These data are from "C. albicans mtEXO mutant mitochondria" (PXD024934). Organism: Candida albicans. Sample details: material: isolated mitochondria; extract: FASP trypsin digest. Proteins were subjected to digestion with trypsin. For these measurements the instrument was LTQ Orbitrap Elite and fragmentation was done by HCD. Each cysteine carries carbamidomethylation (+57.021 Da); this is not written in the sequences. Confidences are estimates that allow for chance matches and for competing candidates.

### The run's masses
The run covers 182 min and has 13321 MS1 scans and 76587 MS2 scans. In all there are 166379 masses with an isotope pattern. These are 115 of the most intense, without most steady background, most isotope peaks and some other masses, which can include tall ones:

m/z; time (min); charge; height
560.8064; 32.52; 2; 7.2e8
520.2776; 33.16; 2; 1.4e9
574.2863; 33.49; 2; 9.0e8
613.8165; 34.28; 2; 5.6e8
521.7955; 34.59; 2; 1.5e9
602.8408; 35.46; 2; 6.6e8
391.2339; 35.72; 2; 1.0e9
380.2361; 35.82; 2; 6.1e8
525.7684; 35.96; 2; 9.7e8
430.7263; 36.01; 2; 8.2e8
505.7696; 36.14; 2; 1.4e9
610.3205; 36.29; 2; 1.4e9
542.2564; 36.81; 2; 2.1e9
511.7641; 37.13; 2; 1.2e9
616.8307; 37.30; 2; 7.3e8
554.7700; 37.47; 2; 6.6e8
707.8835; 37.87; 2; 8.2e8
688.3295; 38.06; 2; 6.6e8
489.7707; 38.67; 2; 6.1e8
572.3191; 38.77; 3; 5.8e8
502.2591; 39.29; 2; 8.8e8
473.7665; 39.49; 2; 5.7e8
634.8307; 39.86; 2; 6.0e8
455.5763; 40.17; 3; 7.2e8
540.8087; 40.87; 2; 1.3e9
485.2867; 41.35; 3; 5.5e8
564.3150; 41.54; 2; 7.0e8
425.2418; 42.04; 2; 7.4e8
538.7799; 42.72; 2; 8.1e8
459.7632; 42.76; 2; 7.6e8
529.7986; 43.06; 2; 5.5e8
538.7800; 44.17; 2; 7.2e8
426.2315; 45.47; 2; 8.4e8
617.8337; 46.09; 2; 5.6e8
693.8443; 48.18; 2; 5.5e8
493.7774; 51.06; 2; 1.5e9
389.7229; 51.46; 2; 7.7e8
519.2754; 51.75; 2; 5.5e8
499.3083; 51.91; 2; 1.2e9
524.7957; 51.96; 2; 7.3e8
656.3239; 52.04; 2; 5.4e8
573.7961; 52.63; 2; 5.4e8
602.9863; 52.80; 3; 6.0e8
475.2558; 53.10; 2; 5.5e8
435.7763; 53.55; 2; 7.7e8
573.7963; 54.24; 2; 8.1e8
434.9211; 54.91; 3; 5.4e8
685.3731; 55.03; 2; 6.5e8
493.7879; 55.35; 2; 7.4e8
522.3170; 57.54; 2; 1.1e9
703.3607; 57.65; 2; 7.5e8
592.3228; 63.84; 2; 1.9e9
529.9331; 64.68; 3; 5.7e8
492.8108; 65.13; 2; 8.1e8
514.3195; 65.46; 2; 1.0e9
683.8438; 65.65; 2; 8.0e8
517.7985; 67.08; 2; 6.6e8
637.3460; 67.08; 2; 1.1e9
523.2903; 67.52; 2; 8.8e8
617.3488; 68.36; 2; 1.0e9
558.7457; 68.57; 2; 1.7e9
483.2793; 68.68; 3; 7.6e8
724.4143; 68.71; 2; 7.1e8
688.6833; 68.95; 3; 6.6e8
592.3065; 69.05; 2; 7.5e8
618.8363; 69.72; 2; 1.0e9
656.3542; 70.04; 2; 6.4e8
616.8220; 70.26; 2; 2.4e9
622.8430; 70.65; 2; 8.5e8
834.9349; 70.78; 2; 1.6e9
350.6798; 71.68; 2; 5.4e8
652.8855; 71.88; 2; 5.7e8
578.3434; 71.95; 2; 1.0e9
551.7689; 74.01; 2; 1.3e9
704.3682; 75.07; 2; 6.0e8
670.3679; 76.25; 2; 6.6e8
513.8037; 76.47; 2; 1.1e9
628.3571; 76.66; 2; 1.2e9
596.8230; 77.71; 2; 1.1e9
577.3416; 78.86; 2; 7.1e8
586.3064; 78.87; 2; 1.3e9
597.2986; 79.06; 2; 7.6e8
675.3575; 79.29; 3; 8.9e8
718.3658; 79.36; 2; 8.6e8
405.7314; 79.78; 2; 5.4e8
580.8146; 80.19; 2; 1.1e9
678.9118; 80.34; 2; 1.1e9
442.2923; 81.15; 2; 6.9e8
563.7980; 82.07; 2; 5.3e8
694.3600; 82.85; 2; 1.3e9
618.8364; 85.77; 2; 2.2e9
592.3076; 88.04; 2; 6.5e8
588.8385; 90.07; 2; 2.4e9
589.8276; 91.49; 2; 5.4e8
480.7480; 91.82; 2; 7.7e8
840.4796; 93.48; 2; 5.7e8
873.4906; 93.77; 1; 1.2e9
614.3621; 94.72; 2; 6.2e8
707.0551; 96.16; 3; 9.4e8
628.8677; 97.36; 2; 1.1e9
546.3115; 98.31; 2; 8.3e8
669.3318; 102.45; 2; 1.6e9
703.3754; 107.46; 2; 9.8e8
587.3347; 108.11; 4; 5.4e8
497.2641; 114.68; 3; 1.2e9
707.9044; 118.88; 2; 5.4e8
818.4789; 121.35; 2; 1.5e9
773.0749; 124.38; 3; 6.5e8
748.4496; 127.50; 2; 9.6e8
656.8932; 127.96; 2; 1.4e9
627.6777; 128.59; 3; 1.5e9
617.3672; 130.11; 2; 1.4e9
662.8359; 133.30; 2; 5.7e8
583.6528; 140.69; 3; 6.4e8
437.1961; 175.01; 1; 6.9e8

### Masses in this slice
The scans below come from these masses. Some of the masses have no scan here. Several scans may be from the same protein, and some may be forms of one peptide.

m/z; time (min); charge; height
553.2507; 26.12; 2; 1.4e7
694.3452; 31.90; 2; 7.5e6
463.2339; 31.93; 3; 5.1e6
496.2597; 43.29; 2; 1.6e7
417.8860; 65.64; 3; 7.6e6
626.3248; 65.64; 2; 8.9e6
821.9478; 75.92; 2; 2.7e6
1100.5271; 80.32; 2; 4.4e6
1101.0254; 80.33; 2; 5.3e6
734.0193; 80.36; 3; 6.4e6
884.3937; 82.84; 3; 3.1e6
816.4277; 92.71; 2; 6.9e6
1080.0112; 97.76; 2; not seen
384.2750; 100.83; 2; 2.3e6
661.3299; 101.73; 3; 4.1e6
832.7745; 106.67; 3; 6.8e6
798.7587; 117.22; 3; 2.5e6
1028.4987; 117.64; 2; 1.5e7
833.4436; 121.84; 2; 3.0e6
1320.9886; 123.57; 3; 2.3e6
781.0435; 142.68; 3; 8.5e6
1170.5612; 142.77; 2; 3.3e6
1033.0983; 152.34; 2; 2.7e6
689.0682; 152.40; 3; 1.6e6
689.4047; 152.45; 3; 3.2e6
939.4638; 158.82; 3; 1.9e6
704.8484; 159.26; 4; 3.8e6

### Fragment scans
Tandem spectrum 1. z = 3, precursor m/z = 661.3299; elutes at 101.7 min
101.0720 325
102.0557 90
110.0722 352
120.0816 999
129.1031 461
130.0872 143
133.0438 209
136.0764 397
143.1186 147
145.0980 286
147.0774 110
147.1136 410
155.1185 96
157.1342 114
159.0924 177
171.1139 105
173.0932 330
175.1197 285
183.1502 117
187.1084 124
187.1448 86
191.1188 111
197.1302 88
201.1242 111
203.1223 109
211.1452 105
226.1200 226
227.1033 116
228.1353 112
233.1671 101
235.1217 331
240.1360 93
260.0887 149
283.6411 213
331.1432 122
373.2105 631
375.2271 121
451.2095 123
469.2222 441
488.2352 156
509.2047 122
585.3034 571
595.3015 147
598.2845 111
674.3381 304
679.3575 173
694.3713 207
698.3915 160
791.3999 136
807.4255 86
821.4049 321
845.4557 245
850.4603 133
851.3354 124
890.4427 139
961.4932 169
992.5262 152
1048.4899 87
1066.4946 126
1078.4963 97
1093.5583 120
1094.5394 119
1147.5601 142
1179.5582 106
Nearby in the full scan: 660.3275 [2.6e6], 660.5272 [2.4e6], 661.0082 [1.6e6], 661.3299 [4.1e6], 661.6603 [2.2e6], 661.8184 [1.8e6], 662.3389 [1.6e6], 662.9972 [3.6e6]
Peak identities:
m/z 102.06: immonium E
m/z 120.08: immonium F
m/z 129.10: y1-H2O
m/z 130.09: y1-NH3
m/z 133.04: immonium C(cam)
m/z 147.11: y1
m/z 509.20: y4
m/z 791.40: b7
m/z 961.49: b9
m/z 1078.50: y10
Suggested sequence: KFDSLEALGGINDICSDK
Confidence: 90%
Close rivals: none
Source protein: P-type Na(+) transporter (ENA2, Q5ABA1)

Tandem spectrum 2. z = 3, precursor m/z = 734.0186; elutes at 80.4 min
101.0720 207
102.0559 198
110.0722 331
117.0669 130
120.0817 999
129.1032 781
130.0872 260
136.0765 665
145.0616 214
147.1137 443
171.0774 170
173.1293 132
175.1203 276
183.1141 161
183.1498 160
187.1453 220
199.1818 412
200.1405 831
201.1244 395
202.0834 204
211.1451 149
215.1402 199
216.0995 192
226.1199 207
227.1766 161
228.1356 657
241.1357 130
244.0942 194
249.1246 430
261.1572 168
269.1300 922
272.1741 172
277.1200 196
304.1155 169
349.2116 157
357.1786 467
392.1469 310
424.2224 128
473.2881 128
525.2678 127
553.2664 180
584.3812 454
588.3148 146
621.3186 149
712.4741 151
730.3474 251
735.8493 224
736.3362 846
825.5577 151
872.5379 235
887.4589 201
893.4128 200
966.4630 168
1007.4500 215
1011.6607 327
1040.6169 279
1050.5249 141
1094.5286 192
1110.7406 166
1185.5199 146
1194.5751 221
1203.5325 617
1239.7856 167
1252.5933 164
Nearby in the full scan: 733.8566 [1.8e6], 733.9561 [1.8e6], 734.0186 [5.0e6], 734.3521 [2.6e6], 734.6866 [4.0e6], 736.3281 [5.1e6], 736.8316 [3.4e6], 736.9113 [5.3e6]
Peak identities:
m/z 110.07: immonium H
m/z 117.07: a2
m/z 129.10: y1-H2O
m/z 130.09: y1-NH3
m/z 136.08: immonium Y
m/z 145.06: b2
m/z 147.11: y1
m/z 202.08: b3
m/z 216.10: int. GGT
m/z 349.21: y3
m/z 730.35: y6
m/z 735.85: b15^2
m/z 893.41: y7
m/z 1007.45: y8
m/z 1094.53: b12
m/z 1203.53: y10-NH3
Suggested sequence: SGGGTVVHDLGNVNYSYMTTK
Confidence: 90%
Close rivals: none
Source protein: Putative lipoate-protein ligase A (CAALFM_C602900CA, A0A1D8PQ09)
Likely interfering peptide: LTSDYDALDIANR (2+, m/z 733.86): y1 175.12, b2 215.14, y4 473.29, y5 588.31, y8 887.46, y9 1050.52, y11 1252.59

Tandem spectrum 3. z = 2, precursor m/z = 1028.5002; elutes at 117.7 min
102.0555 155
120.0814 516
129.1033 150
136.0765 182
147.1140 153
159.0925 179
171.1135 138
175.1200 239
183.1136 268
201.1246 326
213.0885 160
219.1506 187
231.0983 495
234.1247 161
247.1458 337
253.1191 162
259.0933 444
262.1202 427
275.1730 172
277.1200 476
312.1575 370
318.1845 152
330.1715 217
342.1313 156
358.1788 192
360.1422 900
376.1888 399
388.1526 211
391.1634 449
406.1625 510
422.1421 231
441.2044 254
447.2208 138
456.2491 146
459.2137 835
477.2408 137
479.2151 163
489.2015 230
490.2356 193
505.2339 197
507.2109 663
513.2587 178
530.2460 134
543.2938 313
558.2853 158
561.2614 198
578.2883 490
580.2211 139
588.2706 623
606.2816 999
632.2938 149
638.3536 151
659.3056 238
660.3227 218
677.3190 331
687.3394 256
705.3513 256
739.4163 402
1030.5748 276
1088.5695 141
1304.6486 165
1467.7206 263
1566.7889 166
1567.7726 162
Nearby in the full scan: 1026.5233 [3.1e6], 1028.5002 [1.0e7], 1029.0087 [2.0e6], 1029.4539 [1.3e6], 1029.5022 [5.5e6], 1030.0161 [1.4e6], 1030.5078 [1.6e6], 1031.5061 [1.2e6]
Peak identities:
m/z 102.06: immonium E
m/z 120.08: immonium F
m/z 136.08: immonium Y
m/z 175.12: y1
m/z 234.12: a2
m/z 262.12: b2
m/z 391.16: b3
m/z 490.24: b4
m/z 543.29: y5
m/z 739.42: y7
m/z 1088.57: y10
m/z 1304.65: y12
m/z 1467.72: y13
m/z 1566.79: y14
Suggested sequence: NFEVVYTDYSVPVPVGDR
Confidence: 90%
Close rivals: none
Source protein: P-type Na(+) transporter (ENA2, Q5ABA1)

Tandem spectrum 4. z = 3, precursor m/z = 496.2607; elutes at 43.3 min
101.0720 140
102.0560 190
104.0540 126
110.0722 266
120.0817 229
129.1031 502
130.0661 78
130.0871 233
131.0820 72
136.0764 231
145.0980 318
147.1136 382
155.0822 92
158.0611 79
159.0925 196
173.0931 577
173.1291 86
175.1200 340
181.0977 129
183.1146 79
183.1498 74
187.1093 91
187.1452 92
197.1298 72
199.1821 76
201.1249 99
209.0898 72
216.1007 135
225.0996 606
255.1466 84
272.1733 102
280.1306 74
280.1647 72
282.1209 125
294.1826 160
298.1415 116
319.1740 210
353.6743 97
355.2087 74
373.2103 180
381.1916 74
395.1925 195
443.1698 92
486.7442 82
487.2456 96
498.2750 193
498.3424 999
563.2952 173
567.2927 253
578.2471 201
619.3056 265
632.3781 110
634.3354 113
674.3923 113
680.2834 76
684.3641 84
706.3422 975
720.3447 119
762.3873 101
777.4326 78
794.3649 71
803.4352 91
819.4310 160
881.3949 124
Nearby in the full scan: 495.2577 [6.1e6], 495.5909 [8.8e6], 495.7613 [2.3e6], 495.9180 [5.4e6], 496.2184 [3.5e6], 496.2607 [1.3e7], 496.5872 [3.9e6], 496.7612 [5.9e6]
Peak identities: no assignments
Suggested sequence: unknown

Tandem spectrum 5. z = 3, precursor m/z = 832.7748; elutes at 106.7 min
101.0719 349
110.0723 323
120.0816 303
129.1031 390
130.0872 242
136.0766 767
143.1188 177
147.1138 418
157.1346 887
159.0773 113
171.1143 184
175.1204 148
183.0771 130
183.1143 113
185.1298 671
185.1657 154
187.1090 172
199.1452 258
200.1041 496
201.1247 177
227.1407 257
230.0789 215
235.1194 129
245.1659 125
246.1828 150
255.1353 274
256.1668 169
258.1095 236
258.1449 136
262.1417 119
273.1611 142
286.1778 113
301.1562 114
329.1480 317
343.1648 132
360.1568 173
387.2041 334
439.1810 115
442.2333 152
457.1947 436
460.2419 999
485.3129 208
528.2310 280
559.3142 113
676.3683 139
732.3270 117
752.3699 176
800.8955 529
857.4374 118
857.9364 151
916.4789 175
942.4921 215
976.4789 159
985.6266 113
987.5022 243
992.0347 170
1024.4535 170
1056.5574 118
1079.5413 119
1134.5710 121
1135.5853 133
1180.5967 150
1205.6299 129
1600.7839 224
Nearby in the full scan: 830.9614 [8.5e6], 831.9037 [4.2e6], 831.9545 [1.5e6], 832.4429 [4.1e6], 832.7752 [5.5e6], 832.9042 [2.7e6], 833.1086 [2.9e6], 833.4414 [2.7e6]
Peak identities:
m/z 101.07: immonium Q
m/z 110.07: immonium H
m/z 129.10: y1-H2O
m/z 130.09: y1-NH3
m/z 136.08: immonium Y
m/z 147.11: y1
m/z 157.13: a2
m/z 185.13: b2
m/z 246.18: y2
m/z 256.17: b3
m/z 329.15: int. AQE
m/z 442.23: int. IAQE
m/z 752.37: y12^2
m/z 800.90: y13^2
m/z 857.44: y14^2
m/z 857.94: y14^2 iso1
m/z 942.49: y16^2
m/z 976.48: y8
m/z 992.03: y17^2
m/z 1056.56: y18^2
m/z 1600.78: y13
Suggested sequence: AIAQEVGILPHNLYHYSEDVVK picked at isotope +1
Confidence: 99%
Close rivals: none
Source protein: P-type Na(+) transporter (ENA2, Q5ABA1)

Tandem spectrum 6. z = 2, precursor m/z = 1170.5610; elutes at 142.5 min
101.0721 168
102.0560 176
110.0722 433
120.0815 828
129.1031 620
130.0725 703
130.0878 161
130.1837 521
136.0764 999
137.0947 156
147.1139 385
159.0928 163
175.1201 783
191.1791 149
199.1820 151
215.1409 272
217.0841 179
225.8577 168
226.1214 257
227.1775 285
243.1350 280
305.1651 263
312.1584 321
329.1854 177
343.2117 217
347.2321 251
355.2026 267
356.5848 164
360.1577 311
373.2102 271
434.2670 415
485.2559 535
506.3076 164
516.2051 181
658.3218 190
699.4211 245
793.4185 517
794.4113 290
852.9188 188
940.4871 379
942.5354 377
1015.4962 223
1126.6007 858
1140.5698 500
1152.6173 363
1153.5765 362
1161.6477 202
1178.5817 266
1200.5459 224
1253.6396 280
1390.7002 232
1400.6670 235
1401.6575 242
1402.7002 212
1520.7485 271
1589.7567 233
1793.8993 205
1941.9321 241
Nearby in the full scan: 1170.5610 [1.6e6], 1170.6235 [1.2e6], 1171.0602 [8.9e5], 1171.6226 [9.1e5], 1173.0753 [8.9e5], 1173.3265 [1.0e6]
Peak identities:
m/z 101.07: immonium Q
m/z 102.06: a1
m/z 110.07: immonium H
m/z 120.08: immonium F
m/z 129.10: y1-H2O
m/z 130.09: y1-NH3
m/z 136.08: immonium Y
m/z 147.11: y1
m/z 217.08: b2
m/z 312.16: b3-H2O
m/z 347.23: y3
m/z 360.16: int. PFD
m/z 434.27: y4
m/z 793.42: y7
m/z 940.49: y8
m/z 1140.57: y10
m/z 1253.64: y11
m/z 1390.70: y12
Suggested sequence: ESIAQEYEHLAEFPFDSSIK
Confidence: 90%
Close rivals: none
Source protein: P-type Na(+) transporter (ENA2, Q5ABA1)

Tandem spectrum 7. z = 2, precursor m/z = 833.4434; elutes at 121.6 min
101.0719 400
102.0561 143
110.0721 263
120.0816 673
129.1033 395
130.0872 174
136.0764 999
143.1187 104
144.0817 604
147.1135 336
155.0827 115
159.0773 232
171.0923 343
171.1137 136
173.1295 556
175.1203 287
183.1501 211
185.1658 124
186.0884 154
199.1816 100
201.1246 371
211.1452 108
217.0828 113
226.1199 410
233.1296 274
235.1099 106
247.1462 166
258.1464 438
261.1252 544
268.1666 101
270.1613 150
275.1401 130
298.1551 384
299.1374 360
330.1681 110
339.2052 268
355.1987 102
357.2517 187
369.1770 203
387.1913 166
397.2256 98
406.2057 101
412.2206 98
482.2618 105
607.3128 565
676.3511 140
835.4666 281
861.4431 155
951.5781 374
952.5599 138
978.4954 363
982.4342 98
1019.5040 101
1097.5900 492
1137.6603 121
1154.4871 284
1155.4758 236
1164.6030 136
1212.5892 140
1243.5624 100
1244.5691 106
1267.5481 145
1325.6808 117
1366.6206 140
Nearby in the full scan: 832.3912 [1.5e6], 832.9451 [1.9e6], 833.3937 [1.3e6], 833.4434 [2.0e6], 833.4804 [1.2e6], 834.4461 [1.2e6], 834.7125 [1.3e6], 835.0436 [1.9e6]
Peak identities:
m/z 101.07: immonium Q
m/z 102.06: immonium E
m/z 120.08: immonium F
m/z 129.10: y1-H2O
m/z 130.09: y1-NH3
m/z 147.11: y1
m/z 183.15: a2
m/z 211.15: b2
m/z 339.21: b3
m/z 978.50: y9
m/z 1212.59: y11
m/z 1325.68: y12
Suggested sequence: LPQLSFPSVENASFK picked at isotope +2
Confidence: 75%
Close rivals: none
Source protein: Nuclear cap-binding protein complex subunit 1 (GCR3, A0A1D8PEB4), if the peptide is right

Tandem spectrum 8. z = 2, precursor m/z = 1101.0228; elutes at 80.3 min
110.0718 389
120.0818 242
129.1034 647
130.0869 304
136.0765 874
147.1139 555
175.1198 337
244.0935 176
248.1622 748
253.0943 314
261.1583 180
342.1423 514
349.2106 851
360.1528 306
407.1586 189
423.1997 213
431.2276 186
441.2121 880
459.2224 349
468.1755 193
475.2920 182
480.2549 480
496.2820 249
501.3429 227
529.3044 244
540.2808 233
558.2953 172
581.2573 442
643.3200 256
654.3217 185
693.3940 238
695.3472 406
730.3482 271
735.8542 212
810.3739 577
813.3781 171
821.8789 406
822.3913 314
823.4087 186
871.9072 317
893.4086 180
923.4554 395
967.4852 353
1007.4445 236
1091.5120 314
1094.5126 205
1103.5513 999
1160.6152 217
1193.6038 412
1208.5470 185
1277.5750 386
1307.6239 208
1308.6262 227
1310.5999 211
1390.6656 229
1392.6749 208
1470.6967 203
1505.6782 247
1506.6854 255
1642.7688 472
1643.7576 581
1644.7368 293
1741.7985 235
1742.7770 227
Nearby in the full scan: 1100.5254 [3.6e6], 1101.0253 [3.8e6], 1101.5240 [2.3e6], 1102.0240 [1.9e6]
Peak identities:
m/z 110.07: immonium H
m/z 129.10: y1-H2O
m/z 130.09: y1-NH3
m/z 136.08: immonium Y
m/z 147.11: y1
m/z 248.16: y2
m/z 253.09: int. HD
m/z 342.14: b5-H2O
m/z 349.21: y3
m/z 360.15: b5
m/z 423.20: int. HDLG
m/z 431.23: a6
m/z 441.21: b6-H2O
m/z 459.22: b6
m/z 480.25: y4
m/z 540.28: b7-H2O
m/z 558.30: b7
m/z 643.32: y5
m/z 654.32: b14^2
m/z 695.35: b8
m/z 730.35: y6
m/z 735.85: b15^2
m/z 810.37: b9
m/z 813.38: y14-NH3^2
m/z 821.88: y14^2
m/z 893.41: y7
m/z 923.46: b10
m/z 1007.44: y8
m/z 1091.51: prec-H2O^2
m/z 1094.51: b12
m/z 1193.60: b13
m/z 1277.58: y11
m/z 1307.62: b14
m/z 1308.63: b14 iso1
m/z 1390.67: y12
m/z 1470.70: b15
m/z 1505.68: y13
m/z 1506.69: y13 iso1
m/z 1642.77: y14
m/z 1741.80: y15
Suggested sequence: SGGGTVVHDLGNVNYSYMTTK picked at isotope +1
Confidence: 99%
Close rivals: none
Source protein: Putative lipoate-protein ligase A (CAALFM_C602900CA, A0A1D8PQ09)

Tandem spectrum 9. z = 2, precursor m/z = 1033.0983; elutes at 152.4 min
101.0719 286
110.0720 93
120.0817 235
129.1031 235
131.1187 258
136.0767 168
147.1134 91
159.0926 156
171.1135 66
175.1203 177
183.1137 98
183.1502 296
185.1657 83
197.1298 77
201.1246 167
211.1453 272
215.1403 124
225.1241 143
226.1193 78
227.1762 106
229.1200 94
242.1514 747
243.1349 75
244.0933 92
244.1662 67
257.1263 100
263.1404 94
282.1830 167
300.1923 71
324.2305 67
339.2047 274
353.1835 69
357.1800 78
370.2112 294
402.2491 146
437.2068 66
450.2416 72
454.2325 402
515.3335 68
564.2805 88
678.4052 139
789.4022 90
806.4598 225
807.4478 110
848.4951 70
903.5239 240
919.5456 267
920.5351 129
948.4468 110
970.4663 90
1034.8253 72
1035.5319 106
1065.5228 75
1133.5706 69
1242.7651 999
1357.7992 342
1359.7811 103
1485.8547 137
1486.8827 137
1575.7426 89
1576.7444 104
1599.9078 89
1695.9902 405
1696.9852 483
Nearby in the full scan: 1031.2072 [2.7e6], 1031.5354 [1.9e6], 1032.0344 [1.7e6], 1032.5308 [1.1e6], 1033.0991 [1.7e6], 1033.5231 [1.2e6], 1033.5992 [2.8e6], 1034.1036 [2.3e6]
Peak identities:
m/z 101.07: immonium Q
m/z 136.08: immonium Y
m/z 175.12: y1
m/z 183.15: int. PL-CO
m/z 211.15: int. PL
m/z 225.12: b2-NH3
m/z 226.12: int. QP
m/z 227.18: int. IL
m/z 242.15: b2
m/z 244.09: int. QD
m/z 257.13: int. QQ
m/z 324.23: int. PIL
m/z 339.20: int. QPL
m/z 353.18: b3-NH3
m/z 357.18: int. LQD
m/z 370.21: b3
m/z 402.25: y3
m/z 450.24: b4-NH3
m/z 454.23: int. PLQD
m/z 515.33: y4
m/z 678.41: y5
m/z 806.46: y6
m/z 848.50: y14^2
m/z 903.52: y15-H2O^2
m/z 919.55: y7
m/z 1242.77: y10
m/z 1357.80: y11
m/z 1485.85: y12
m/z 1695.99: y14
m/z 1696.99: y14 iso1
Suggested sequence: LQQPLQDPILLQYINIR
Confidence: 99%
Close rivals: none
Source protein: Small nuclear ribonucleoprotein Sm D1 (SMD1, A0A1D8PUC1)

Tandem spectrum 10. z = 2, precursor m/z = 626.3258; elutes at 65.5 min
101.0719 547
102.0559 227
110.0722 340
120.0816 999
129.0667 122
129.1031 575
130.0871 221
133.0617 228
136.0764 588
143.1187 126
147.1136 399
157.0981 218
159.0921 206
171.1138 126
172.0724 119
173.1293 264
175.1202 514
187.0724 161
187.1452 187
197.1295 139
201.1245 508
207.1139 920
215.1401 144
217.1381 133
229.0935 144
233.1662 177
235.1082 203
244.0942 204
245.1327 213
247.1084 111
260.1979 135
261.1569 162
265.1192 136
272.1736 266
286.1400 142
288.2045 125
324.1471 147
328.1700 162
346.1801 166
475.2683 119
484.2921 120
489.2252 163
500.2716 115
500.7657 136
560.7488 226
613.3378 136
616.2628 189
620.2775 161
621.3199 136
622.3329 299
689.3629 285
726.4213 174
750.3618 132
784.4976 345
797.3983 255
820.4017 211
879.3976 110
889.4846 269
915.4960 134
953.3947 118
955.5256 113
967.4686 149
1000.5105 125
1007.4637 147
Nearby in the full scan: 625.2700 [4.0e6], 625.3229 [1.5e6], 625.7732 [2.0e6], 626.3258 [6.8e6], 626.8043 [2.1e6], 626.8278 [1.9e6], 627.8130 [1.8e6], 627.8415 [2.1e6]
Peak identities:
m/z 101.07: immonium Q
m/z 102.06: immonium E
m/z 110.07: immonium H
m/z 120.08: immonium F
m/z 129.10: y1-H2O
m/z 130.09: y1-NH3
m/z 136.08: immonium Y
m/z 147.11: y1
m/z 207.11: a2
m/z 235.11: b2
m/z 260.20: y2
m/z 484.29: y4
m/z 500.27: y8-H2O^2
m/z 500.77: y8-NH3^2
m/z 613.34: y5
m/z 726.42: y6
m/z 750.36: b6-H2O
m/z 889.48: y7
m/z 1000.51: y8-NH3
Suggested sequence: SFQYLESHIK
Confidence: 99%
Close rivals: none
Source protein: Putative lipoate-protein ligase A (CAALFM_C602900CA, A0A1D8PQ09)
Likely interfering peptide: VGEFMSQGEIR (2+, m/z 626.81): b2 157.10, y1 175.12, b3 286.14, y2 288.20, y6 689.36, y7 820.40, y8 967.47

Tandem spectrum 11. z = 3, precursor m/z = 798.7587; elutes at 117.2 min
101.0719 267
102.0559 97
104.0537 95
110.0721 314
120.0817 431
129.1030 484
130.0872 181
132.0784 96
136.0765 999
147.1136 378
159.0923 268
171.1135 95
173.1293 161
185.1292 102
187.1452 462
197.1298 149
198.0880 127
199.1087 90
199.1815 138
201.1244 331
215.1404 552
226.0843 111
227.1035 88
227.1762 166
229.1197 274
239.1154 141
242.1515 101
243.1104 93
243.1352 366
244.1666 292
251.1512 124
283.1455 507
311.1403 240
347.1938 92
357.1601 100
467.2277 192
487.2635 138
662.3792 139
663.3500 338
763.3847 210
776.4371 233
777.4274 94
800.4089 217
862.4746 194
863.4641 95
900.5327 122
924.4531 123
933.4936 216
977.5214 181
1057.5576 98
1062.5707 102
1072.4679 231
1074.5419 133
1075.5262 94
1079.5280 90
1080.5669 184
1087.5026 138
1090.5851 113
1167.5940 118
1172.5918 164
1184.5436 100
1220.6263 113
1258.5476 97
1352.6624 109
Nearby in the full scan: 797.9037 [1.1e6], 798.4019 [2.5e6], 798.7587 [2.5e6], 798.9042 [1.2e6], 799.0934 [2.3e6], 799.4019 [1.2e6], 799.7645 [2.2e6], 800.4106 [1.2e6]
Peak identities:
m/z 101.07: immonium Q
m/z 102.06: immonium E
m/z 110.07: immonium H
m/z 129.10: y1-H2O
m/z 130.09: y1-NH3
m/z 147.11: y1
m/z 239.12: b2
m/z 467.23: b4
m/z 487.26: b9-H2O^2
m/z 662.38: y6
m/z 663.35: b6
m/z 776.44: b7
m/z 1062.57: b10
m/z 1090.59: y10
Suggested sequence: THLDPVIQSALENNSISSELVK
Confidence: 90%
Close rivals: none
Source protein: Nuclear cap-binding protein complex subunit 1 (GCR3, A0A1D8PEB4)

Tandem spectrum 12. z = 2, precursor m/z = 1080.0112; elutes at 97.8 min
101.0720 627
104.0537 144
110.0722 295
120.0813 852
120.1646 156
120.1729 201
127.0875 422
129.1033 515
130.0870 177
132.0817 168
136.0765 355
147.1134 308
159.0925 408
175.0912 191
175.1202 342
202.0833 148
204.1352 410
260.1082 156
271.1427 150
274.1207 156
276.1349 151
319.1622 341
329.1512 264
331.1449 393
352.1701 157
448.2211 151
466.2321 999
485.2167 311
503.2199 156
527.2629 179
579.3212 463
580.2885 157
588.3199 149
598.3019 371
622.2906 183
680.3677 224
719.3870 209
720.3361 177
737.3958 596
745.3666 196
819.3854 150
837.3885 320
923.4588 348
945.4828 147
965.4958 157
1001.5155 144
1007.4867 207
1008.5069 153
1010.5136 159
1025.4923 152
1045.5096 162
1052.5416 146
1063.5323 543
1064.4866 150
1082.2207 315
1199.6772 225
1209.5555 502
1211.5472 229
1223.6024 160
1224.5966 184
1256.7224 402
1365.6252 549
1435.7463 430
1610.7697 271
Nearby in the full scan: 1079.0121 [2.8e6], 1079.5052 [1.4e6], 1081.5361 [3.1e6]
Peak identities: no assignments
Suggested sequence: unknown

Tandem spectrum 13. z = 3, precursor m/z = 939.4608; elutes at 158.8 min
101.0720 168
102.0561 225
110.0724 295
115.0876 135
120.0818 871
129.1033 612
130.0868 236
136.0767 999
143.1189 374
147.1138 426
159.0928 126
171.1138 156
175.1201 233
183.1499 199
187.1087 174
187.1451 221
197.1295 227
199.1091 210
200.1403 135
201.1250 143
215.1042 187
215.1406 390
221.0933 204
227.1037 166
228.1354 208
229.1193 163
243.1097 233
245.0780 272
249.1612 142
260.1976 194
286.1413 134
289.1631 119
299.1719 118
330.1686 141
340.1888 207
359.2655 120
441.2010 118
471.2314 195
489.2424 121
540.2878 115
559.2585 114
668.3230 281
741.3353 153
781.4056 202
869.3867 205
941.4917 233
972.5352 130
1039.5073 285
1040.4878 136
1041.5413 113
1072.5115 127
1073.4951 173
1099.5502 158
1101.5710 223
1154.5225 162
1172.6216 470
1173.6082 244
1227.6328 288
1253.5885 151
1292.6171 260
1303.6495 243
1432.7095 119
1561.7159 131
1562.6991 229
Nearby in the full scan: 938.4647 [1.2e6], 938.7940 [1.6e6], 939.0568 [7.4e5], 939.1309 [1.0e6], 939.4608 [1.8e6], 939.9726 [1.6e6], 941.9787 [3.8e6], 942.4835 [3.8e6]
Peak identities:
m/z 101.07: immonium Q
m/z 102.06: immonium E
m/z 110.07: immonium H
m/z 120.08: immonium F
m/z 175.12: y1
m/z 187.15: a2
m/z 197.13: b2-H2O
m/z 215.14: b2
m/z 228.14: int. GLG
m/z 286.14: int. DGL
m/z 289.16: y2
m/z 299.17: int. VAQ
m/z 330.17: int. TID
m/z 471.23: y4-H2O
m/z 489.24: y4
m/z 741.34: y6
m/z 869.39: y8
m/z 1039.51: y10
m/z 1072.51: y20^2
m/z 1154.52: y11
m/z 1253.59: y12
Suggested sequence: LTIDEVAQEFNTSIVDGLGAHDAENR picked at isotope +2
Confidence: 90%
Close rivals: none
Source protein: P-type Na(+) transporter (ENA2, Q5ABA1)

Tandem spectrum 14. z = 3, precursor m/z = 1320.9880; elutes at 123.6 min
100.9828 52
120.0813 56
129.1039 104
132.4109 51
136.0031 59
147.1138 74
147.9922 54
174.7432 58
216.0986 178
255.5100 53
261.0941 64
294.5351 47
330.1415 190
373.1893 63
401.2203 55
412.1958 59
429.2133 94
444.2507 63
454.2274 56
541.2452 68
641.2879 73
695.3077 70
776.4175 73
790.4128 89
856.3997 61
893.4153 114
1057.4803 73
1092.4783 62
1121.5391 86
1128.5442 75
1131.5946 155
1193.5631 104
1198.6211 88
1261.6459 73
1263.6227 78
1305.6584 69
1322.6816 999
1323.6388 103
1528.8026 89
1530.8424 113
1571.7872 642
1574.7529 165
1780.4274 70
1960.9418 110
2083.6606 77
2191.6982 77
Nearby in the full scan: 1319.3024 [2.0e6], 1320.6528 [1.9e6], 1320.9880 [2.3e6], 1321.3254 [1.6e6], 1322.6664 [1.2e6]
Peak identities: no assignments
Suggested sequence: no confident match

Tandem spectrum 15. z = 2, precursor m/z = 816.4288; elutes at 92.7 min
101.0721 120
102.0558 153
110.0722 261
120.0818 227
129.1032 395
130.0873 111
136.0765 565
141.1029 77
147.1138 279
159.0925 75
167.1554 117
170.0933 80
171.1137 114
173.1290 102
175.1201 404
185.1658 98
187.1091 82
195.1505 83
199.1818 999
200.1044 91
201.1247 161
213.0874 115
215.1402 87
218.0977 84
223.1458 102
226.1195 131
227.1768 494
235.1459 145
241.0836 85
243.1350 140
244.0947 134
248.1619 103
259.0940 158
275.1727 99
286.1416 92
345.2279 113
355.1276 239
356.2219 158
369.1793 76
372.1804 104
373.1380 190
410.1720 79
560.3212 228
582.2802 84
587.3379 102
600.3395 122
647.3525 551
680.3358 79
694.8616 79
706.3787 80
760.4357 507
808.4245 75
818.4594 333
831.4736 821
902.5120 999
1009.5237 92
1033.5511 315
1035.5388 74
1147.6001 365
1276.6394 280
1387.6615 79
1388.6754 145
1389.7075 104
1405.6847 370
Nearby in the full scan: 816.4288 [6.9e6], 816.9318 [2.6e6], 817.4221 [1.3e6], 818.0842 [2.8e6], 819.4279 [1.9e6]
Peak identities:
m/z 101.07: immonium Q
m/z 102.06: immonium E
m/z 171.11: int. GL
m/z 173.13: int. LS-CO
m/z 175.12: y1
m/z 199.18: a2
m/z 201.12: int. LS
m/z 215.14: int. IE-CO
m/z 227.18: b2
m/z 241.08: int. EE-H2O
m/z 243.14: int. IE
m/z 244.09: int. EN
m/z 259.09: int. EE
m/z 345.23: y3
m/z 355.13: int. EEN-H2O
m/z 356.22: b3
m/z 372.18: int. IEE
m/z 373.14: int. EEN
m/z 560.32: y5
m/z 582.28: b5-NH3
m/z 647.35: y6
m/z 760.44: y7
m/z 831.47: y8
m/z 902.51: y9
m/z 1033.55: y10
m/z 1147.60: y11
m/z 1276.64: y12
m/z 1387.66: y13-H2O
m/z 1405.68: y13
Suggested sequence: LIEENMAALSSQGLR
Confidence: 99%
Close rivals: none
Source protein: P-type Na(+) transporter (ENA2, Q5ABA1)

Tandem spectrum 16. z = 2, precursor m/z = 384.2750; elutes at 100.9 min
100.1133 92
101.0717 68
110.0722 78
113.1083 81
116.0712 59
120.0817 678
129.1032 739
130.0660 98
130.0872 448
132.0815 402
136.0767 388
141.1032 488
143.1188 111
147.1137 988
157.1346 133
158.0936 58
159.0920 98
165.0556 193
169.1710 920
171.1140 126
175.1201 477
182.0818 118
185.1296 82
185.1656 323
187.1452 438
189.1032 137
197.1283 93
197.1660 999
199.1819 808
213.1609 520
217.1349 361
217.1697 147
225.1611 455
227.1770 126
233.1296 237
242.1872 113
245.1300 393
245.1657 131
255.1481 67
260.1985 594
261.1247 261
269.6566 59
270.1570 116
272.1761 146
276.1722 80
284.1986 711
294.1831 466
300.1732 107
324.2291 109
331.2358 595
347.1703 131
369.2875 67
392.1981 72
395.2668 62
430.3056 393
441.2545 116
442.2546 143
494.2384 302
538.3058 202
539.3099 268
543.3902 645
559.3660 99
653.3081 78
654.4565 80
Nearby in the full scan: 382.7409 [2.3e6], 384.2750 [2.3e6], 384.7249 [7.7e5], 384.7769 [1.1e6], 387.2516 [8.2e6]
Peak identities:
m/z 129.10: y1-H2O
m/z 130.09: y1-NH3
m/z 147.11: y1
m/z 199.18: a2
m/z 227.18: b2
m/z 242.19: y2-H2O
m/z 260.20: y2
m/z 324.23: b3
m/z 395.27: b4
m/z 654.46: y6
Suggested sequence: LLPALLK
Confidence: 40%
Close rivals: ILPALIK, 40%
Source protein: Nuclear cap-binding protein complex subunit 1 (GCR3, A0A1D8PEB4), if the peptide is right

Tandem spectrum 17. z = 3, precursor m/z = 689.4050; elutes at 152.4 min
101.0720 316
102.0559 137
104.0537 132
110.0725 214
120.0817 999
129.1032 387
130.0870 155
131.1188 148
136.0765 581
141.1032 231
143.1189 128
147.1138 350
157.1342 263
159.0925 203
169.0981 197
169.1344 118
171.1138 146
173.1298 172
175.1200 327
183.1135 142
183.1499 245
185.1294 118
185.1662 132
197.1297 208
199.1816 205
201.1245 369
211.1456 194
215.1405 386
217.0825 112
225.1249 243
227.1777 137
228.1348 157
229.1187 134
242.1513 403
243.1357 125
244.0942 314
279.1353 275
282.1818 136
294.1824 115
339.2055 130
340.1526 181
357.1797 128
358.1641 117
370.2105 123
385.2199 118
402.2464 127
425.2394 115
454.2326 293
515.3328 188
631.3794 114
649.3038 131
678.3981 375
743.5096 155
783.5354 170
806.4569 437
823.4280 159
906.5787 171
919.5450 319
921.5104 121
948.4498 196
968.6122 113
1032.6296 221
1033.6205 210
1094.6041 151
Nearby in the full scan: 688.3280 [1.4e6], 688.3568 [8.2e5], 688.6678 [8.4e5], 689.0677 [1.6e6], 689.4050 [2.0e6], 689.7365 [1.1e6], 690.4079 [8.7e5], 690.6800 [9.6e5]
Peak identities:
m/z 101.07: immonium Q
m/z 136.08: immonium Y
m/z 175.12: y1
m/z 225.12: b2-NH3
m/z 242.15: b2
m/z 339.21: int. QPL
m/z 357.18: int. LQD
m/z 370.21: b3
m/z 385.22: y3-NH3
m/z 402.25: y3
m/z 454.23: int. PLQD
m/z 515.33: y4
m/z 678.40: y5
m/z 806.46: y6
m/z 823.43: b7
m/z 919.55: y7
m/z 1032.63: y8
Suggested sequence: LQQPLQDPILLQYINIR picked at isotope +1
Confidence: 99%
Close rivals: none
Source protein: Small nuclear ribonucleoprotein Sm D1 (SMD1, A0A1D8PUC1)

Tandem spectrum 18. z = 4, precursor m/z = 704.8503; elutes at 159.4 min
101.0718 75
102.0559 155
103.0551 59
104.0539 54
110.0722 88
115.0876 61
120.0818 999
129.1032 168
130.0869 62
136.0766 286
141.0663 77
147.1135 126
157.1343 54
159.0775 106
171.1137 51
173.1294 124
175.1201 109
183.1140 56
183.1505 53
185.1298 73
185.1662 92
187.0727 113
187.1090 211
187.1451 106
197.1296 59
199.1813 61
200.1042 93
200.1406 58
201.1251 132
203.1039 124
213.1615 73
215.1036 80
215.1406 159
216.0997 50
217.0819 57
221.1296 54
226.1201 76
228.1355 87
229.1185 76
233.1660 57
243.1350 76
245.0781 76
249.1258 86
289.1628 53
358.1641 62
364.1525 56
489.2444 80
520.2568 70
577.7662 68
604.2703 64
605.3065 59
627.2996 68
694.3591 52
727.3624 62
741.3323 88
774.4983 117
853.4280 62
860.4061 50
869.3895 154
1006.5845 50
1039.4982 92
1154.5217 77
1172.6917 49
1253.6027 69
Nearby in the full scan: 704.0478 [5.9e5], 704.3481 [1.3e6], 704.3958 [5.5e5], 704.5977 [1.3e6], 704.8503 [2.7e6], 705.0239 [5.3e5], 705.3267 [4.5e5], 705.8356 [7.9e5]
Peak identities:
m/z 101.07: immonium Q
m/z 102.06: immonium E
m/z 110.07: immonium H
m/z 120.08: immonium F
m/z 175.12: y1
m/z 187.15: a2
m/z 197.13: b2-H2O
m/z 215.14: b2
m/z 228.14: int. GLG
m/z 289.16: y2
m/z 358.16: int. IDE
m/z 489.24: y4
m/z 520.26: y10^2
m/z 577.77: y11^2
m/z 604.27: y5
m/z 627.30: y12^2
m/z 727.36: y14^2
m/z 741.33: y6
m/z 853.43: b8-NH3
m/z 869.39: y8
m/z 1039.50: y10
m/z 1154.52: y11
m/z 1253.60: y12
Suggested sequence: LTIDEVAQEFNTSIVDGLGAHDAENR picked at isotope +2
Confidence: 90%
Close rivals: none
Source protein: P-type Na(+) transporter (ENA2, Q5ABA1)

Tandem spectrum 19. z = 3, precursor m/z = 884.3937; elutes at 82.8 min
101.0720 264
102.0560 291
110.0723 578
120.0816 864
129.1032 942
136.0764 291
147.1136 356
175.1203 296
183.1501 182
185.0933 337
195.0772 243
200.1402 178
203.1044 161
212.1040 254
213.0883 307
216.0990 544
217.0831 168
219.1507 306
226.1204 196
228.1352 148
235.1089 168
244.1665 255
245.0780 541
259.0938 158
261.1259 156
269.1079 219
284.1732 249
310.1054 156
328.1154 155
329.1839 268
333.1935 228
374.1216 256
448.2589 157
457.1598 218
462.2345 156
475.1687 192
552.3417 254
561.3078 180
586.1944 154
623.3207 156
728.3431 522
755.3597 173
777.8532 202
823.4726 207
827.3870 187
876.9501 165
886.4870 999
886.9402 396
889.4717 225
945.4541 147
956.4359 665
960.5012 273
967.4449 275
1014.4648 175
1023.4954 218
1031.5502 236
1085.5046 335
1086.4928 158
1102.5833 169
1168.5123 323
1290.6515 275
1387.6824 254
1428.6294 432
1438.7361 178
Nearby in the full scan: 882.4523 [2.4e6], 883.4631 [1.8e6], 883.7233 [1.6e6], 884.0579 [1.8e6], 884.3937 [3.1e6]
Peak identities:
m/z 102.06: a1
m/z 110.07: immonium H
m/z 120.08: immonium F
m/z 129.10: y1-H2O
m/z 136.08: immonium Y
m/z 147.11: y1
m/z 203.10: a2
m/z 213.09: b2-H2O
m/z 284.17: y2
m/z 328.12: b3-H2O
m/z 374.12: int. DEE
m/z 457.16: b4-H2O
m/z 475.17: b4
m/z 728.34: y6
m/z 956.44: y8
m/z 1168.51: y10
m/z 1428.63: y12
Suggested sequence: ETDEEIDFNKPYPDPMPESMHK picked at isotope +2
Confidence: 90%
Close rivals: none
Source protein: P-type Na(+) transporter (ENA2, Q5ABA1)

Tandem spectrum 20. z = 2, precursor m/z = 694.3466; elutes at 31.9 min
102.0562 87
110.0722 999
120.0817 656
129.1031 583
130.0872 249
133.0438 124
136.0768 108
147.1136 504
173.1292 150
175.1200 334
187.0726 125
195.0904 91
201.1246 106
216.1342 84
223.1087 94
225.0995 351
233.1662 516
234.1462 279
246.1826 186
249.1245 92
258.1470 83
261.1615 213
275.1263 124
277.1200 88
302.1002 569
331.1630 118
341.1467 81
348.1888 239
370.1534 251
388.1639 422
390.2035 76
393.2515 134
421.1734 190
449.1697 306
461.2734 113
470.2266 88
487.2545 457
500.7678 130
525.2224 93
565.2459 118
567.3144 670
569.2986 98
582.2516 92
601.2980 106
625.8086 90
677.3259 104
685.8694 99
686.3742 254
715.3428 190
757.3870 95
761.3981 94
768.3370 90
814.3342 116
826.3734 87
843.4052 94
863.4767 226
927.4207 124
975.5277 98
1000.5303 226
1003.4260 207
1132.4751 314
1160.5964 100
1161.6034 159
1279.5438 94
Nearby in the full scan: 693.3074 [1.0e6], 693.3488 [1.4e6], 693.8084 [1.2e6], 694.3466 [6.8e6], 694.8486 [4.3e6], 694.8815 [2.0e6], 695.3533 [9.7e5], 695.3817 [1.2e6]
Peak identities:
m/z 110.07: immonium H
m/z 129.10: y1-H2O
m/z 130.09: y1-NH3
m/z 136.08: immonium Y
m/z 147.11: y1
m/z 216.13: y2-H2O
m/z 223.11: a2
m/z 234.15: y2
m/z 331.16: y3-NH3
m/z 348.19: y3
m/z 370.15: b3-H2O
m/z 388.16: b3
m/z 461.27: y4
m/z 500.77: y9^2
m/z 525.22: b4
m/z 569.30: y10^2
m/z 814.33: b7
m/z 863.48: y8
m/z 927.42: b8
m/z 1000.53: y9
Suggested sequence: SYHHGTMLLNSK
Confidence: 99%
Close rivals: none
Source protein: Putative lipoate-protein ligase A (CAALFM_C602900CA, A0A1D8PQ09)

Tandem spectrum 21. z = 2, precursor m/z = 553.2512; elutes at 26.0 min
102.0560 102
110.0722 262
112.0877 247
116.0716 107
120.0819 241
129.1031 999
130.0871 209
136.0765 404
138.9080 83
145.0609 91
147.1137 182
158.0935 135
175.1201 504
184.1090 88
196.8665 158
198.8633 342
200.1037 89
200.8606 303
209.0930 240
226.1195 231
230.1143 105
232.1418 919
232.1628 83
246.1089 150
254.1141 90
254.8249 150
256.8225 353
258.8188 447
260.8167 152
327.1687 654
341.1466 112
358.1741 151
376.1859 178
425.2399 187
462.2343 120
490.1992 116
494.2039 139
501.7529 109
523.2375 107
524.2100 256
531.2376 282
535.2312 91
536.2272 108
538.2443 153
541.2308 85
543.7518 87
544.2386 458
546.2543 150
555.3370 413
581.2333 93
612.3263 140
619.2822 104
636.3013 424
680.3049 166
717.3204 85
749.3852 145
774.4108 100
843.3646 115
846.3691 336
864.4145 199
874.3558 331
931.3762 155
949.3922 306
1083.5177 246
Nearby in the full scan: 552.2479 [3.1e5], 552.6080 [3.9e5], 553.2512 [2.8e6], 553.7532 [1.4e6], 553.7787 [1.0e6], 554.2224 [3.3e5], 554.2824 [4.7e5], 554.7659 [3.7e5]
Peak identities: no assignments
Suggested sequence: none found
A peptide near this m/z would explain some peaks: NKDLPYNDK (2+, m/z 553.78): y1 147.11, b3 358.17, y3 376.19, y5 636.30, y6 749.39, y7 864.41

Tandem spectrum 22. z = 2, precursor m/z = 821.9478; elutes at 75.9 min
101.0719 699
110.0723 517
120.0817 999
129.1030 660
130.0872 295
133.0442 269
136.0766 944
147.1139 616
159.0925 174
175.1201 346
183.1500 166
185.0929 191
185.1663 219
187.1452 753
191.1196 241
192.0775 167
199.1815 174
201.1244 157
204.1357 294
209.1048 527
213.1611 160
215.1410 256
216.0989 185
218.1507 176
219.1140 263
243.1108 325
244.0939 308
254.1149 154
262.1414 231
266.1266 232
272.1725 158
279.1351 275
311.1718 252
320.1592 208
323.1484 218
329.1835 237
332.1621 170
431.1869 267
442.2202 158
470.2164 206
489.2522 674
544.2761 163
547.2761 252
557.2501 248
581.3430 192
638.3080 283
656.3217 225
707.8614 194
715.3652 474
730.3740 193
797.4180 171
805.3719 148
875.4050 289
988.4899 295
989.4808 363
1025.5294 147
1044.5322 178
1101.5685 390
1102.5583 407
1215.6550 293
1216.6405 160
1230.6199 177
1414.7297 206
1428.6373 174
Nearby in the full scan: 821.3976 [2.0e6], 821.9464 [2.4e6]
Peak identities: no assignments
Suggested sequence: no confident match

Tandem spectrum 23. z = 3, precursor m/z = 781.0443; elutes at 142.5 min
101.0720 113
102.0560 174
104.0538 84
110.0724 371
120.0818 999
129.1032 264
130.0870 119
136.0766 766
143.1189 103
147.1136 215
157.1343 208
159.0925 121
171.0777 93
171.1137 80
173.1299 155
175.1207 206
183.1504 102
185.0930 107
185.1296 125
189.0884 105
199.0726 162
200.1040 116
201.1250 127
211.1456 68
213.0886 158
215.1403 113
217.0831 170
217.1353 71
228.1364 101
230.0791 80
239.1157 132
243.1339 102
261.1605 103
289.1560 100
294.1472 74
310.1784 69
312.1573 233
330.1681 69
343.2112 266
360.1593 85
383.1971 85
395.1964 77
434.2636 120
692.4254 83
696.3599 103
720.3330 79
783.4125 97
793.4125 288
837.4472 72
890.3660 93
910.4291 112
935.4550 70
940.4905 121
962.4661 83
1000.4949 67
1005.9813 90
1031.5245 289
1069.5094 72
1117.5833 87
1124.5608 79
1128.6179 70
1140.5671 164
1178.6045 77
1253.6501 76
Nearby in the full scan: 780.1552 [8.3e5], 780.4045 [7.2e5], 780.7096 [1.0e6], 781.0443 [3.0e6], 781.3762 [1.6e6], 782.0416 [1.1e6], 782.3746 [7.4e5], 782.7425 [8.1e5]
Peak identities:
m/z 101.07: immonium Q
m/z 102.06: a1
m/z 110.07: immonium H
m/z 120.08: immonium F
m/z 129.10: y1-H2O
m/z 130.09: y1-NH3
m/z 136.08: immonium Y
m/z 147.11: y1
m/z 157.13: int. IA-CO
m/z 173.13: int. SI-CO
m/z 185.13: int. IA
m/z 189.09: a2
m/z 199.07: b2-H2O
m/z 200.10: int. AQ
m/z 201.13: int. SI
m/z 217.08: b2
m/z 312.16: b3-H2O
m/z 330.17: b3
m/z 360.16: int. PFD
m/z 383.20: b4-H2O
m/z 434.26: y4
m/z 696.36: y6
m/z 793.41: y7
m/z 940.49: y8
m/z 1005.98: y17^2
m/z 1140.57: y10
m/z 1253.65: y11
Suggested sequence: ESIAQEYEHLAEFPFDSSIK picked at isotope +1
Confidence: 99%
Close rivals: none
Source protein: P-type Na(+) transporter (ENA2, Q5ABA1)

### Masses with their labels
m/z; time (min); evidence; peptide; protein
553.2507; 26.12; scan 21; unknown; -
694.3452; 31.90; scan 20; SYHHGTMLLNSK; Putative lipoate-protein ligase A (A0A1D8PQ09)
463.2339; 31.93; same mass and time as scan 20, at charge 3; SYHHGTMLLNSK; Putative lipoate-protein ligase A (A0A1D8PQ09)
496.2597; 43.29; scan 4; unknown; -
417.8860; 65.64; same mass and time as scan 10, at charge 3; SFQYLESHIK; Putative lipoate-protein ligase A (A0A1D8PQ09)
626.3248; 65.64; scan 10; SFQYLESHIK; Putative lipoate-protein ligase A (A0A1D8PQ09)
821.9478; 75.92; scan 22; unknown; -
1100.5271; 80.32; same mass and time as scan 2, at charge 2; SGGGTVVHDLGNVNYSYMTTK; Putative lipoate-protein ligase A (A0A1D8PQ09)
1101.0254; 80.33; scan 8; SGGGTVVHDLGNVNYSYMTTK picked at isotope +1; Putative lipoate-protein ligase A (A0A1D8PQ09)
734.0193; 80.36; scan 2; SGGGTVVHDLGNVNYSYMTTK; Putative lipoate-protein ligase A (A0A1D8PQ09)
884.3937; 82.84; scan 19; ETDEEIDFNKPYPDPMPESMHK picked at isotope +2; ENA2
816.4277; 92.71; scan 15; LIEENMAALSSQGLR; ENA2
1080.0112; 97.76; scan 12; unknown; -
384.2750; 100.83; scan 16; LLPALLK (only a guess); GCR3, if the peptide is right
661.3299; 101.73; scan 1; KFDSLEALGGINDICSDK; ENA2
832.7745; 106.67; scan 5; AIAQEVGILPHNLYHYSEDVVK picked at isotope +1; ENA2
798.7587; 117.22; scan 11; THLDPVIQSALENNSISSELVK; GCR3
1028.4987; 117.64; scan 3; NFEVVYTDYSVPVPVGDR; ENA2
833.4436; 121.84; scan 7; LPQLSFPSVENASFK picked at isotope +2 (uncertain); GCR3, if the peptide is right
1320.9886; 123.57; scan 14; unknown; -
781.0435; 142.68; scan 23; ESIAQEYEHLAEFPFDSSIK picked at isotope +1; ENA2
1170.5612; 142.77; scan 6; ESIAQEYEHLAEFPFDSSIK; ENA2
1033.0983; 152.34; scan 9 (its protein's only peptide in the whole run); LQQPLQDPILLQYINIR; SMD1 (rests on one peptide)
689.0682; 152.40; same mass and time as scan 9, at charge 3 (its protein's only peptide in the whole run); LQQPLQDPILLQYINIR; SMD1 (rests on one peptide)
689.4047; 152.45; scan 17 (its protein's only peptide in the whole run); LQQPLQDPILLQYINIR picked at isotope +1; SMD1 (rests on one peptide)
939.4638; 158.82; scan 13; LTIDEVAQEFNTSIVDGLGAHDAENR picked at isotope +2; ENA2
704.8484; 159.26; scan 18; LTIDEVAQEFNTSIVDGLGAHDAENR picked at isotope +2; ENA2

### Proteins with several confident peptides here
- Scans 1, 3, 5, 6, 13, 15, 18, 19 and 23: 7 peptides of P-type Na(+) transporter (ENA2, Q5ABA1). These scans cover residues 44-69, 213-230, 386-403, 453-474, 523-542, 596-610 and 677-698 of its 1067 residues.
- Scans 2, 8, 10 and 20: 3 peptides of Putative lipoate-protein ligase A (CAALFM_C602900CA, A0A1D8PQ09). These scans cover residues 166-186, 243-254 and 412-421 of its 453 residues.